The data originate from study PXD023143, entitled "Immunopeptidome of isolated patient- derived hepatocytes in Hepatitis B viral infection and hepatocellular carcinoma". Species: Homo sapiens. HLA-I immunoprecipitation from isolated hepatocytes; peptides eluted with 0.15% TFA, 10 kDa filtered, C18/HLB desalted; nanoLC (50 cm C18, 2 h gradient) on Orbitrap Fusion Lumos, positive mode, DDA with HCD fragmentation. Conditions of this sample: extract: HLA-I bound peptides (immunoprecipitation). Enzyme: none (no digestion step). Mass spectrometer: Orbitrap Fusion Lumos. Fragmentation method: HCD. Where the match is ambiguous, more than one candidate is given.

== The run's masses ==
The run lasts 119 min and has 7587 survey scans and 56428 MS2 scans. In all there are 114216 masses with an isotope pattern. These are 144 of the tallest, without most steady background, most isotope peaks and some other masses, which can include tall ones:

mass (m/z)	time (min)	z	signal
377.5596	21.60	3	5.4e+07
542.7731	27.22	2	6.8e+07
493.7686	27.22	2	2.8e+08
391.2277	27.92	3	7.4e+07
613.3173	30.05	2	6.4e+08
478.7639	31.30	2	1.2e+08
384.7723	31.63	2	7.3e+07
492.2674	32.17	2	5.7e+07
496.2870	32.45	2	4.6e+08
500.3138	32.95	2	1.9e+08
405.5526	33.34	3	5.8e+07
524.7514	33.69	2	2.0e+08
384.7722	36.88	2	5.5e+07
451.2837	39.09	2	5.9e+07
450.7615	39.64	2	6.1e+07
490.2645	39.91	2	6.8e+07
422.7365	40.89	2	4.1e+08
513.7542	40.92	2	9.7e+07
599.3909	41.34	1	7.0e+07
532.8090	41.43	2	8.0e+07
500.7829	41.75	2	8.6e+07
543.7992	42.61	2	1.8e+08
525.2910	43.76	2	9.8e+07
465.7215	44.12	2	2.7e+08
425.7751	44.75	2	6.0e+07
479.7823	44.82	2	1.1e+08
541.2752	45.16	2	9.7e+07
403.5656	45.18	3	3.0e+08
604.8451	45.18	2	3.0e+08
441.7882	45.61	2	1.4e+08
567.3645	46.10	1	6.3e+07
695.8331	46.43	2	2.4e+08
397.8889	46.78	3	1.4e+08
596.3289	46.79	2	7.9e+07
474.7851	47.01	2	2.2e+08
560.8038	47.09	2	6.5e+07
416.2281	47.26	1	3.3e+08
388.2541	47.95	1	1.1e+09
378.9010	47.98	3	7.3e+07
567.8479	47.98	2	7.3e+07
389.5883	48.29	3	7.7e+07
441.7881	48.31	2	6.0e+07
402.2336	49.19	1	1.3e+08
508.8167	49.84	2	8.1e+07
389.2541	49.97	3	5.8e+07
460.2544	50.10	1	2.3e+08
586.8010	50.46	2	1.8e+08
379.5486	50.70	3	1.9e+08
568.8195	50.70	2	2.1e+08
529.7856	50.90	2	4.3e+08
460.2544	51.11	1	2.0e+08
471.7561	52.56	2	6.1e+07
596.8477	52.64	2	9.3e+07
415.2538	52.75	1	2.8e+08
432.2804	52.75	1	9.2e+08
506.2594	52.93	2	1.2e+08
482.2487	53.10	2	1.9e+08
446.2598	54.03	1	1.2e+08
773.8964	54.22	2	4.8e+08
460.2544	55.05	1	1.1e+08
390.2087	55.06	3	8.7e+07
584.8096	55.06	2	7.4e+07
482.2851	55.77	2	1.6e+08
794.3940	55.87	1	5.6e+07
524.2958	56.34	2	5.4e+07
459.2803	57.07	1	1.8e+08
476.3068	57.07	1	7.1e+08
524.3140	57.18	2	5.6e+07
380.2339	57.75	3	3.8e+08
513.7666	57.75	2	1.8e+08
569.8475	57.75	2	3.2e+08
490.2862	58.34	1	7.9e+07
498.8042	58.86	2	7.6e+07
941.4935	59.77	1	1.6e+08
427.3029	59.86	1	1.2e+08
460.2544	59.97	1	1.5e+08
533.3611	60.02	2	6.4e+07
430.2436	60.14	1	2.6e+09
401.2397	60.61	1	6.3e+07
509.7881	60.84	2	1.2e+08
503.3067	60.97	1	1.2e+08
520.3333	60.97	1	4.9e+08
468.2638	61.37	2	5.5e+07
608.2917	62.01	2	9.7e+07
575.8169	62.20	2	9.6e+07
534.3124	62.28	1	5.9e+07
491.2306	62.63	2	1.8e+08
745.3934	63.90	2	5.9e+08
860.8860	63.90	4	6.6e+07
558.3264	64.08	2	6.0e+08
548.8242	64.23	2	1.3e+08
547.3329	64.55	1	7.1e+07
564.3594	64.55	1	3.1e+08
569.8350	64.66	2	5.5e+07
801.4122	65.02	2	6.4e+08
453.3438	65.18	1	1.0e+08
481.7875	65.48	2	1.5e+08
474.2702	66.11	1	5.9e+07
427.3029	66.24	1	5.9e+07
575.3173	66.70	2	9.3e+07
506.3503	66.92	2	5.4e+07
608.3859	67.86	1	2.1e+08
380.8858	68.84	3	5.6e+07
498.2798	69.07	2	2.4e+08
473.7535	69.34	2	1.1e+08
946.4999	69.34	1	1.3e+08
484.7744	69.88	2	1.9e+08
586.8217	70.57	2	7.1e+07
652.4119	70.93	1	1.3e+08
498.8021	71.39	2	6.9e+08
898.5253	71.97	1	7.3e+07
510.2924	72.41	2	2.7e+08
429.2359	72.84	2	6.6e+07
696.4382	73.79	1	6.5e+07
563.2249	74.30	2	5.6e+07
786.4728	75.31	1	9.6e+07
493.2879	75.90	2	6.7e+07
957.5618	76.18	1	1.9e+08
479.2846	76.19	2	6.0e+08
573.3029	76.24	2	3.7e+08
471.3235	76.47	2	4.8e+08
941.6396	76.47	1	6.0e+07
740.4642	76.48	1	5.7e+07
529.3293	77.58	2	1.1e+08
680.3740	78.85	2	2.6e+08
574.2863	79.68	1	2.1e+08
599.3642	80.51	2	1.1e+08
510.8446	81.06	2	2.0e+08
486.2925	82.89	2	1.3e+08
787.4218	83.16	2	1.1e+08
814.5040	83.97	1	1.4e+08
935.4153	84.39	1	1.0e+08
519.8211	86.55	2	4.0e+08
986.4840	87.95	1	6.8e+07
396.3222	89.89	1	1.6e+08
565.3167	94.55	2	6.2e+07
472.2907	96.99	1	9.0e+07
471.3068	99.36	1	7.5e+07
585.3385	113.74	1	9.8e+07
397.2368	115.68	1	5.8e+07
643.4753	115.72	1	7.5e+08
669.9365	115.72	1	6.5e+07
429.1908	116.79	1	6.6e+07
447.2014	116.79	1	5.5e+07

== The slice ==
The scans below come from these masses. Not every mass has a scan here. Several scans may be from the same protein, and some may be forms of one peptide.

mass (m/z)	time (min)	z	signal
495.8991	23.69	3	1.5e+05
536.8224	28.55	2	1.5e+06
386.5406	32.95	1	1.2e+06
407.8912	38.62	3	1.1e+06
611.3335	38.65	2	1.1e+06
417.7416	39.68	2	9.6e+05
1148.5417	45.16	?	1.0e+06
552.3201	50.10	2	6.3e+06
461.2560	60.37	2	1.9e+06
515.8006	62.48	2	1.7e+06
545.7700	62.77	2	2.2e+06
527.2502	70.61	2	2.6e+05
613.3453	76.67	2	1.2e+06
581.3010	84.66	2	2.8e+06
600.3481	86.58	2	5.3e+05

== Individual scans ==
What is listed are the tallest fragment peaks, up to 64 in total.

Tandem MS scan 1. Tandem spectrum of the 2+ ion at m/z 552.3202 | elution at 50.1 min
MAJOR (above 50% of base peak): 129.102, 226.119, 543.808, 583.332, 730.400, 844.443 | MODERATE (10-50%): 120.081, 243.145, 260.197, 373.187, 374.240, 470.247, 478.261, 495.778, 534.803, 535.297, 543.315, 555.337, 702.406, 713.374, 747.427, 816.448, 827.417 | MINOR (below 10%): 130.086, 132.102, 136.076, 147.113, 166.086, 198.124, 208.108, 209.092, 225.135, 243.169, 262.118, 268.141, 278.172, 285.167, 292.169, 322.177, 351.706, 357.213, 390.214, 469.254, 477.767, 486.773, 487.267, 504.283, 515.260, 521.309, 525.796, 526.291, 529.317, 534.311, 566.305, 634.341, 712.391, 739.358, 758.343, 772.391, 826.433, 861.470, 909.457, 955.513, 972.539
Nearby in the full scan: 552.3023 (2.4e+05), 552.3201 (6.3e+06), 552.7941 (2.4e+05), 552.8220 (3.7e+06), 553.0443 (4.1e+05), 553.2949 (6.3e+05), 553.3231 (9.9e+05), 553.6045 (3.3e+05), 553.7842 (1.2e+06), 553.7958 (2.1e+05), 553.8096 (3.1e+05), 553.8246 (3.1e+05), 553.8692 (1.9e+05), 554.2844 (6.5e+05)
Identified fragments: 132.102 y1 +L, 260.197 y2 +K, 374.240 y3 +N, 521.309 y4 +F, 285.167 b2 +QR, 470.247 b4 +AN, 583.332 b5 +L, 292.169 b5++, 730.400 b6 +F, 844.443 b7 +N, 972.539 b8 +K, 486.773 b8++, 243.169 y2-NH3, 357.213 y3-NH3, 504.283 y4-NH3, 268.141 b2-NH3, 566.305 b5-NH3, 712.391 b6-H2O, 713.374 b6-NH3, 826.433 b7-H2O, 827.417 b7-NH3, 955.513 b8-NH3, 477.767 b8-H2O++, 478.261 b8-NH3++, 555.337 a5, 702.406 a6, 816.448 a7, 543.315 prec-H2O++, 543.808 prec-NH3++, 243.145 internal-NK, 262.118 internal-FN, 390.214 internal-FNK, 120.081 imm F
Candidates, best first:
1) QRANLFNKL	99%
Source protein: Apolipoprotein B-100 (APOB, P04114)

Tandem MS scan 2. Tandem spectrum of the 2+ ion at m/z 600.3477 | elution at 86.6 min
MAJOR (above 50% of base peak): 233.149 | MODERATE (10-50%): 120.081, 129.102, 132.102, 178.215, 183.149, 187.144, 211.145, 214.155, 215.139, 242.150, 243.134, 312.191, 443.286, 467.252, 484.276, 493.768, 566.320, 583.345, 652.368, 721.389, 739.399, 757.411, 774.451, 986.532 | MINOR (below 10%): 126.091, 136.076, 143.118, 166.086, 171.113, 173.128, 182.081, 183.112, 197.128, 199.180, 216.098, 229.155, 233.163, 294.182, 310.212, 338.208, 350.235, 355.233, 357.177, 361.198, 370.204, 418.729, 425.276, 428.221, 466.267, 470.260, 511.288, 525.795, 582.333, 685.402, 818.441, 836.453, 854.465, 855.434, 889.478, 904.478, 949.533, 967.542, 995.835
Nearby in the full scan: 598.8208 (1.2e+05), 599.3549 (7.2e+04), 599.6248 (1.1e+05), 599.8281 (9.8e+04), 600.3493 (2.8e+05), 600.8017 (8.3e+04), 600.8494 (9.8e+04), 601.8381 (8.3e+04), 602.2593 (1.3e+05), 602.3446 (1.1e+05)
Identified fragments: 132.102 y1 +L, 233.149 y2 +T, 443.286 y4 +PI, 242.150 b2 +QL, 355.233 b3 +I, 484.276 b4 +E, 583.345 b5 +V, 757.411 b7 +SS, 854.465 b8 +P, 967.542 b9 +I, 215.139 y2-H2O, 425.276 y4-H2O, 338.208 b3-NH3, 466.267 b4-H2O, 467.252 b4-NH3, 566.320 b5-NH3, 652.368 b6-H2O, 739.399 b7-H2O, 836.453 b8-H2O, 949.533 b9-H2O, 214.155 a2, 183.149 internal-PI-CO, 211.145 internal-PI, 243.134 internal-IE, 294.182 internal-PIT-H2O, 312.191 internal-PIT
Candidates, best first:
1) QLIEVSSPITL	99%
Source protein: Apolipoprotein B-100 (APOB, P04114)

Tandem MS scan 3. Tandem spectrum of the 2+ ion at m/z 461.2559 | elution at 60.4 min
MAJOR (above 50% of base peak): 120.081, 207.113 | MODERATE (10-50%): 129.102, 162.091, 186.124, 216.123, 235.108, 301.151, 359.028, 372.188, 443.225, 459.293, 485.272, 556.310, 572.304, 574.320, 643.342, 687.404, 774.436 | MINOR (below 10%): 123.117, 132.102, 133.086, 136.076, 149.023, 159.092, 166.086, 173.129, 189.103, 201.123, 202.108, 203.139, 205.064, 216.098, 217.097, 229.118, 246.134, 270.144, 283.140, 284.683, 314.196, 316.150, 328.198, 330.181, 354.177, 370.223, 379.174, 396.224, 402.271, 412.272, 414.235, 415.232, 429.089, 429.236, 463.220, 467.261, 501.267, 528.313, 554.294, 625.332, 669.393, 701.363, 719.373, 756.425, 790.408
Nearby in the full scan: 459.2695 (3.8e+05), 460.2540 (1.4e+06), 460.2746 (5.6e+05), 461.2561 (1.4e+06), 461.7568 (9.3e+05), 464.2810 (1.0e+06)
Identified fragments: 132.102 y1 +L, 203.139 y2 +A, 402.271 y4 +KA, 459.293 y5 +G, 574.320 y6 +D, 687.404 y7 +L, 774.436 y8 +S, 235.108 b2 +FS, 463.220 b4 +LD, 719.373 b7 +GKA, 790.408 b8 +A, 556.310 y6-H2O, 669.393 y7-H2O, 756.425 y8-H2O, 217.097 b2-H2O, 330.181 b3-H2O, 701.363 b7-H2O, 207.113 a2, 173.129 internal-SL-CO, 186.124 internal-GK, 201.123 internal-SL, 229.118 internal-LD, 301.151 internal-DGK, 316.150 internal-SLD, 328.198 internal-GKAA, 372.188 internal-DGKA, 414.235 internal-LDGK, 120.081 imm F
Candidates, best first:
1) FSLDGKAAL	99%
Source protein: Apolipoprotein B-100 (APOB, P04114)

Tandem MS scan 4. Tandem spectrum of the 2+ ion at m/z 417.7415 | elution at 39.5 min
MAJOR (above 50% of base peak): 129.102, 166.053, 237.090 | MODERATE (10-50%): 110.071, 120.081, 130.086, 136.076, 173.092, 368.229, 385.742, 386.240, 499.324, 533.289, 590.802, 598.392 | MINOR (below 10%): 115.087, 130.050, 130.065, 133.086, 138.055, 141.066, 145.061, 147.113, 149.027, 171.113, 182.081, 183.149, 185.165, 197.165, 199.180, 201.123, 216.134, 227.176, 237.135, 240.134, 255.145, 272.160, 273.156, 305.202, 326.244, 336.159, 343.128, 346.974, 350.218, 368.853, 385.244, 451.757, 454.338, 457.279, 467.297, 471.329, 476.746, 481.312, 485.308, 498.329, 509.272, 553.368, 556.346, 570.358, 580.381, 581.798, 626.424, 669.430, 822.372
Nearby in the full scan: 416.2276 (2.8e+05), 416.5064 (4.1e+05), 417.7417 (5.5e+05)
Identified fragments: 166.053 y1 +M(ox), 237.090 y2 +A, 336.159 y3 +V, 145.061 b2 +GS, 273.156 b3 +K, 386.240 b4 +L, 499.324 b5 +I, 598.392 b6 +V, 669.430 b7 +A, 173.092 y2-CH4SO, 272.160 y3-CH4SO, 385.244 y4-CH4SO, 498.329 y5-CH4SO, 626.424 y6-CH4SO, 255.145 b3-H2O, 368.229 b4-H2O, 481.312 b5-H2O, 580.381 b6-H2O, 471.329 a5, 385.742 prec-CH4SO++, 171.113 internal-VA, 199.180 internal-LI-CO, 216.134 internal-SK, 227.176 internal-LI, 326.244 internal-LIV, 454.338 internal-KLIV
Candidates, best first:
1) GSKLIVAM(ox)	99%
Source protein: Apolipoprotein B-100 (APOB, P04114)

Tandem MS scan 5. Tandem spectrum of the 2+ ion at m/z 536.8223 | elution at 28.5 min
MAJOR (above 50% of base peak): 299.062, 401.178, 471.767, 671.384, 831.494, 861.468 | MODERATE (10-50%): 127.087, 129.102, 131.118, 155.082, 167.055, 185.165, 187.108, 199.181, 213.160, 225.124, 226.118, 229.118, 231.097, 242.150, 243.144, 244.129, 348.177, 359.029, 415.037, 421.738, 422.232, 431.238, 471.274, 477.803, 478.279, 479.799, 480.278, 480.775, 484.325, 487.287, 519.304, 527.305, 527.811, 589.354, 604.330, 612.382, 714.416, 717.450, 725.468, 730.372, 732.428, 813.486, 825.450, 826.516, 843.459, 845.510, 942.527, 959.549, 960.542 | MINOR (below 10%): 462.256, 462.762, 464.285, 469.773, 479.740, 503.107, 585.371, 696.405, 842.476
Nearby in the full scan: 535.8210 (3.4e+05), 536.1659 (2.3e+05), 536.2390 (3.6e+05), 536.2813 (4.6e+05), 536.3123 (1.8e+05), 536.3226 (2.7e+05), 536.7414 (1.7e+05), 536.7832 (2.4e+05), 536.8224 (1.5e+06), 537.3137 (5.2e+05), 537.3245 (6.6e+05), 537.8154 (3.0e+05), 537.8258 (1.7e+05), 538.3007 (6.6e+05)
Identified fragments: 348.177 y3 +TEV, 589.354 y5 +KI, 717.450 y6 +K, 831.494 y7 +N, 959.549 y8 +Q, 480.278 y8++, 242.150 b2 +IQ, 612.382 b5 +NKK, 725.468 b6 +I, 826.516 b7 +T, 478.279 b8++ +E, 229.118 y2-H2O, 813.486 y7-H2O, 942.527 y8-NH3, 471.274 y8-H2O++, 471.767 y8-NH3++, 225.124 b2-NH3, 469.773 b8-NH3++, 527.811 prec-H2O++, 484.325 internal-NKKI, 480.775 y8++ M+1
Candidates, best first:
1) IQNKKITEV	99%
Source protein: Apolipoprotein B-100 (APOB, P04114)

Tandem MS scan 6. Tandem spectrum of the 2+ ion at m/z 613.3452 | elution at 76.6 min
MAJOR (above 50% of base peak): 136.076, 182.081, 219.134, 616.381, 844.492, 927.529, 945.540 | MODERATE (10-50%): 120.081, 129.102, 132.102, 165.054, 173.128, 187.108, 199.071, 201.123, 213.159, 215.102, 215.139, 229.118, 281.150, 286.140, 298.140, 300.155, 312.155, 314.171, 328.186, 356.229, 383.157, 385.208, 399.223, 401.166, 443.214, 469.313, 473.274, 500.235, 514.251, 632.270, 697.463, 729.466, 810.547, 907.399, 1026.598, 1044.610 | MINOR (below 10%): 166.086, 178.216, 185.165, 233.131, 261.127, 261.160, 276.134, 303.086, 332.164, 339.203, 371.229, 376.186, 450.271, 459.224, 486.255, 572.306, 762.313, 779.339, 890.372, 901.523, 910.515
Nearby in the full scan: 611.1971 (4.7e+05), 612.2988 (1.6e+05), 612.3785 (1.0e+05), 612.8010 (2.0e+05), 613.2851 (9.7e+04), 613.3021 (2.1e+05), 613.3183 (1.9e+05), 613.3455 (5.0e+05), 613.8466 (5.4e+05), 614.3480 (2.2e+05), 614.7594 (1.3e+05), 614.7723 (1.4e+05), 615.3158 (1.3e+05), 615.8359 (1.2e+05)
Identified fragments: 182.081 y1 +Y, 281.150 y2 +V, 356.229 b3 +KQV, 469.313 b4 +L, 616.381 b5 +F, 729.466 b6 +L, 844.492 b7 +D, 945.540 b8 +T, 473.274 b8++, 1044.610 b9 +V, 339.203 b3-NH3, 927.529 b8-H2O, 1026.598 b9-H2O, 173.128 internal-TV-CO, 185.165 internal-VL-CO, 201.123 internal-TV, 213.159 internal-VL, 229.118 internal-LD, 261.160 internal-LF, 376.186 internal-FLD, 120.081 imm F, 136.076 imm Y
Candidates, best first:
1) KQVLFLDTVY	99%
Source protein: Apolipoprotein B-100 (APOB, P04114)

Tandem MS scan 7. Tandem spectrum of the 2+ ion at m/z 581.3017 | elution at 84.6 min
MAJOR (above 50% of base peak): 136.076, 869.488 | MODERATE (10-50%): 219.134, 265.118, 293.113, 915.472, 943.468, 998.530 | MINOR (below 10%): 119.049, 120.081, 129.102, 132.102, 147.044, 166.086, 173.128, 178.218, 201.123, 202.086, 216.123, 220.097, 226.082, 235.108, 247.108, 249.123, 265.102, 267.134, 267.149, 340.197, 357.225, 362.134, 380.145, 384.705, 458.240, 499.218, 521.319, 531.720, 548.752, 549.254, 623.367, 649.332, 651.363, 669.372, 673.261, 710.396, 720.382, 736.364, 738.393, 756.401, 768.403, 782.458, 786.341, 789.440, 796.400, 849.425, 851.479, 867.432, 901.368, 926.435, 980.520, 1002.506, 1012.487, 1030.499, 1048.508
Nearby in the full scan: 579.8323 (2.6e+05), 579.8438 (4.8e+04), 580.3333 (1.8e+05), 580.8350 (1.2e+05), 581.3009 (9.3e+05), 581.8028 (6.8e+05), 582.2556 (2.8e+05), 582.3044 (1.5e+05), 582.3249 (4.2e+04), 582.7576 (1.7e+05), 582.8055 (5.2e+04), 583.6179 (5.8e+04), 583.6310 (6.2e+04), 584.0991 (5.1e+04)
Identified fragments: 132.102 y1 +L, 219.134 y2 +S, 669.372 y5 +RFF, 782.458 y6 +L, 869.488 y7 +S, 998.530 y8 +E, 293.113 b2 +YE, 380.145 b3 +S, 649.332 b5 +LR, 796.400 b6 +F, 943.468 b7 +F, 1030.499 b8 +S, 201.123 y2-H2O, 651.363 y5-H2O, 851.479 y7-H2O, 980.520 y8-H2O, 362.134 b3-H2O, 926.435 b7-NH3, 1012.487 b8-H2O, 265.118 a2, 768.403 a6, 915.472 a7, 1002.506 a8, 235.108 internal-FS, 357.225 internal-SLR, 120.081 imm F, 136.076 imm Y
Candidates, best first:
1) YESLRFFSL	99%
Source protein: Apolipoprotein B-100 (APOB, P04114)

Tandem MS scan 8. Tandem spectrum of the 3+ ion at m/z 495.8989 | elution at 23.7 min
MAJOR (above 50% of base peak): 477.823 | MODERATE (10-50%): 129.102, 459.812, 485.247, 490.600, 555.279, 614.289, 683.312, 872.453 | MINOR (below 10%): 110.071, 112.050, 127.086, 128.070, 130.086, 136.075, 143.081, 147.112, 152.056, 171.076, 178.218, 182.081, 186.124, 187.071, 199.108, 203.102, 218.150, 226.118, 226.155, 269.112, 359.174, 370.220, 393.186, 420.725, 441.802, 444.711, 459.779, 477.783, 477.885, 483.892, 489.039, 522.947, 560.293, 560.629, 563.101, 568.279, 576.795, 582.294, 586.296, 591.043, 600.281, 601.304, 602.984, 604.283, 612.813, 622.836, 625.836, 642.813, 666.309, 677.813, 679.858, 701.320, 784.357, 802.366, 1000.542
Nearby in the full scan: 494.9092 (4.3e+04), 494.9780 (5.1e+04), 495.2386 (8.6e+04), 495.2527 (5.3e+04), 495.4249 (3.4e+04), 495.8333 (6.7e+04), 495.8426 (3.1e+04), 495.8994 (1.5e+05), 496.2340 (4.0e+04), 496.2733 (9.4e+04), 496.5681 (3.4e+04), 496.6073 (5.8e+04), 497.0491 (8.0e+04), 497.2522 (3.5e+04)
Identified fragments: 182.081 y1 +Y, 269.112 y2 +S, 555.279 y5 +GKT, 393.186 y7++ +TE, 370.220 b3 +RVN, 485.247 b4 +D, 614.289 b5 +E, 701.320 b6 +S, 802.366 b7 +T, 666.309 y6-H2O, 683.312 b6-H2O, 784.357 b7-H2O, 600.281 b11-H2O++, 586.296 a5, 136.075 imm Y
Candidates, best first:
1) RVNDESTEGKTSY	99%
Source protein: Apolipoprotein B-100 (APOB, P04114)

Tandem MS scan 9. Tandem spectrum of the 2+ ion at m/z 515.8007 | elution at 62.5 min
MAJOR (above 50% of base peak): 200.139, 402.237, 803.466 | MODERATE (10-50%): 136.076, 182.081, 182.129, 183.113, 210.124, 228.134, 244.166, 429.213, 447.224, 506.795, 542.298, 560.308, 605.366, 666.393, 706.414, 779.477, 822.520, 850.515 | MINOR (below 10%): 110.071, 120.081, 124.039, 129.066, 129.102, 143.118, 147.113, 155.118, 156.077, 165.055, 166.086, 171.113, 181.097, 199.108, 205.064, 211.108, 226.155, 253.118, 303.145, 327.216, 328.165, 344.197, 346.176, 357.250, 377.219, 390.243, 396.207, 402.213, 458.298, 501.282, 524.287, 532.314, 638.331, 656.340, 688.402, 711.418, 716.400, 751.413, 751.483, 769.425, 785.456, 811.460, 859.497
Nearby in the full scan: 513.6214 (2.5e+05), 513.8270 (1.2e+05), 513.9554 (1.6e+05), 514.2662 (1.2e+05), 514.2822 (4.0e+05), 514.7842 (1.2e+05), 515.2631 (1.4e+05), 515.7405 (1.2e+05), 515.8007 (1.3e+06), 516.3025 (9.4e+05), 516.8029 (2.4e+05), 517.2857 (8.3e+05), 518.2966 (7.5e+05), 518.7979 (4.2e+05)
Identified fragments: 147.113 y1 +K, 244.166 y2 +P, 357.250 y3 +I, 458.298 y4 +T, 605.366 y5 +F, 706.414 y6 +T, 803.466 y7 +P, 402.237 y7++, 228.134 b2 +QV, 129.102 y1-H2O, 226.155 y2-H2O, 688.402 y6-H2O, 785.456 y7-H2O, 210.124 b2-H2O, 211.108 b2-NH3, 656.340 b6-H2O, 769.425 b7-H2O, 200.139 a2, 506.795 prec-H2O++, 181.097 internal-PT-H2O, 199.108 internal-PT, 328.165 internal-PTF-H2O, 346.176 internal-PTF, 447.224 internal-PTFT, 560.308 internal-PTFTI, 120.081 imm F
Candidates, best first:
1) QVPTFTIPK	99%
Source protein: Apolipoprotein B-100 (APOB, P04114)
Apparently also in the isolation window: AVRPLELAY, charge 2, m/z 516.30; its peaks: 171.113 b2, 182.081 y1, 253.118 y2, 327.216 b3, 666.393 b6, 779.477 b7, 850.515 b8

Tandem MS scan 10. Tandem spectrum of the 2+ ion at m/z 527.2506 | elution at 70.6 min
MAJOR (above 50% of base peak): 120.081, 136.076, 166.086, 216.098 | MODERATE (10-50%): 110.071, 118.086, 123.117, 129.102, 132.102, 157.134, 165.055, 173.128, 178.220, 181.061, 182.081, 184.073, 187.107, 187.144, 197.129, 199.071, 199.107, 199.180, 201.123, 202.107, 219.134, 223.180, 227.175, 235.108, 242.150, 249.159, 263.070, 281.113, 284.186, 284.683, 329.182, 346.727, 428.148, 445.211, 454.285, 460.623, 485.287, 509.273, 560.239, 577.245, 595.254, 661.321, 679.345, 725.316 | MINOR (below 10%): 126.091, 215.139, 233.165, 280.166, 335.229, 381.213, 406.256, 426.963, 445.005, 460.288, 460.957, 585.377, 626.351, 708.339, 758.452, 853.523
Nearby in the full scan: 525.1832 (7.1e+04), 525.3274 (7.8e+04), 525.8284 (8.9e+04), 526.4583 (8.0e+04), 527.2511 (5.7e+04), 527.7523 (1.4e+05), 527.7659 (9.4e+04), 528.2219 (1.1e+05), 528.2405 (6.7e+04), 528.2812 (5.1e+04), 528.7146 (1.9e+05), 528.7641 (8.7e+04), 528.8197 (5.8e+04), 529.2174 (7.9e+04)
Identified fragments: 166.086 y1 +F, 281.113 y2 +D, 428.148 y3 +M(ox), 725.316 y6 +PTV, 216.098 b2 +SQ, 329.182 b3 +L, 626.351 b6 +PTV, 661.321 y6-CH4SO, 199.071 b2-NH3, 509.273 b5-H2O, 445.211 internal-PTVM(ox), 560.239 internal-PTVM(ox)D, 120.081 imm F
Candidates, best first:
1) SQLPTVM(ox)DF	99%
Source protein: Apolipoprotein B-100 (APOB, P04114)

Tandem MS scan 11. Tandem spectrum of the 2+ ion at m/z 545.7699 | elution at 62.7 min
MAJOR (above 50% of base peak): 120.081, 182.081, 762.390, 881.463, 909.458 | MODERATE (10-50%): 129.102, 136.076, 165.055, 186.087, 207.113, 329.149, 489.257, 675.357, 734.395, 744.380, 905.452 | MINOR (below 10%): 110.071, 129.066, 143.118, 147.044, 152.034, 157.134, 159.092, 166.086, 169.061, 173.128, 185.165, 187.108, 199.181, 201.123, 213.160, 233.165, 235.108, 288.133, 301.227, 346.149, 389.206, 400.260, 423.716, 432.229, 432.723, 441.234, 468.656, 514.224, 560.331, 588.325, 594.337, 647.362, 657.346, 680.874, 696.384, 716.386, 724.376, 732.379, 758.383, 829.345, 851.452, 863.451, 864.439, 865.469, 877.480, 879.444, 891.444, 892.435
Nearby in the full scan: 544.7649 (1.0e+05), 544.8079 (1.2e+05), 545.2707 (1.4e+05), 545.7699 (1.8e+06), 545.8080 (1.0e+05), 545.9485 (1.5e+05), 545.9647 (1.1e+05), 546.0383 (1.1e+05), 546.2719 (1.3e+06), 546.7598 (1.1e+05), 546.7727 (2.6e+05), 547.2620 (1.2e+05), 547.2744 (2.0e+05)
Identified fragments: 182.081 y1 +Y, 329.149 y2 +F, 758.383 y6, 905.452 y7 +F, 186.087 b2 +GQ, 489.257 b4 +FR, 588.325 b5 +V, 675.357 b6 +S, 762.390 b7 +S, 909.458 b8 +F, 169.061 b2-NH3, 657.346 b6-H2O, 744.380 b7-H2O, 891.444 b8-H2O, 892.435 b8-NH3, 560.331 a5, 647.362 a6, 734.395 a7, 881.463 a8, 187.108 internal-VS, 207.113 internal-SF-CO, 235.108 internal-SF, 120.081 imm F, 136.076 imm Y
Candidates, best first:
1) GQFRVSSFY	99%
Source protein: Apolipoprotein B-100 (APOB, P04114)

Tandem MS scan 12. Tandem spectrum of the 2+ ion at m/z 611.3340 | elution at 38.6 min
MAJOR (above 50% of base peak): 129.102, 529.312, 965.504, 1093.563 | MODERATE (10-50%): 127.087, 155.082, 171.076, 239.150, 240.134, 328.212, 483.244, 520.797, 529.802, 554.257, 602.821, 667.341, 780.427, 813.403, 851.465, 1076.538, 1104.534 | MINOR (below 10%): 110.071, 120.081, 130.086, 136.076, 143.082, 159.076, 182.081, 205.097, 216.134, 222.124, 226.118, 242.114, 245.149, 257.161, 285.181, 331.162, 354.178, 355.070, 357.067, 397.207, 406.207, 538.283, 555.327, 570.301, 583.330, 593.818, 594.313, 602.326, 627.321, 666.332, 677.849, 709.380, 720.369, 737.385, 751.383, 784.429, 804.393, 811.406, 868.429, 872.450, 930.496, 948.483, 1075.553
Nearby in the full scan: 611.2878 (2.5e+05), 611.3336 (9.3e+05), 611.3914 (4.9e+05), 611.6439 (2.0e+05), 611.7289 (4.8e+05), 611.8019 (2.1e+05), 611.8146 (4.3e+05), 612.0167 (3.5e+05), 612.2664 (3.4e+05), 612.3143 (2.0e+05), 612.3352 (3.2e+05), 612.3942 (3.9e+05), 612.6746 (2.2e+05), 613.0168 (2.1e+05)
Identified fragments: 182.081 y1 +Y, 554.257 y4 +RSE, 667.341 y5 +L, 780.427 y6 +L, 851.465 y7 +A, 965.504 y8 +N, 1093.563 y9 +Q, 257.161 b2 +KQ, 555.327 b5 +NAL, 520.797 b9++, 948.483 y8-NH3, 1075.553 y9-H2O, 1076.538 y9-NH3, 538.283 y9-H2O++, 239.150 b2-H2O, 240.134 b2-NH3, 354.178 b3-NH3, 602.326 prec-H2O++, 602.821 prec-NH3++, 136.076 imm Y
Candidates, best first:
1) KQNALLRSEY	99%
Source protein: Apolipoprotein B-100 (APOB, P04114)

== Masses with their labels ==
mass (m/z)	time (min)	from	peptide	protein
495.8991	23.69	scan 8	RVNDESTEGKTSY	APOB
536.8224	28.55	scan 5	IQNKKITEV	APOB
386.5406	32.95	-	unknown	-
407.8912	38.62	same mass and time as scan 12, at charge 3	KQNALLRSEY	APOB
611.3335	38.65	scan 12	KQNALLRSEY	APOB
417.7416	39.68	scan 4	GSKLIVAM(ox)	APOB
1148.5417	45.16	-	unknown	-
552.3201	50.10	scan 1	QRANLFNKL	APOB
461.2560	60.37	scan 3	FSLDGKAAL	APOB
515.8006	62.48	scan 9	QVPTFTIPK	APOB
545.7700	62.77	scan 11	GQFRVSSFY	APOB
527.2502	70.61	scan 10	SQLPTVM(ox)DF	APOB
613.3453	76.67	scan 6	KQVLFLDTVY	APOB
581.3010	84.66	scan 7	YESLRFFSL	APOB
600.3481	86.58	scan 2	QLIEVSSPITL	APOB

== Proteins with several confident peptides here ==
- Scans 1, 2, 3, 4, 5, 6, 7, 8, 9, 10, 11 and 12: 12 peptides of Apolipoprotein B-100 (APOB, P04114). These scans cover residues 174-183, 343-351, 369-379, 622-630, 1078-1090, 1096-1104, 1227-1234, 1336-1344, 1488-1496, 1593-1602, 1606-1614 and 1697-1705 of its 4563 residues.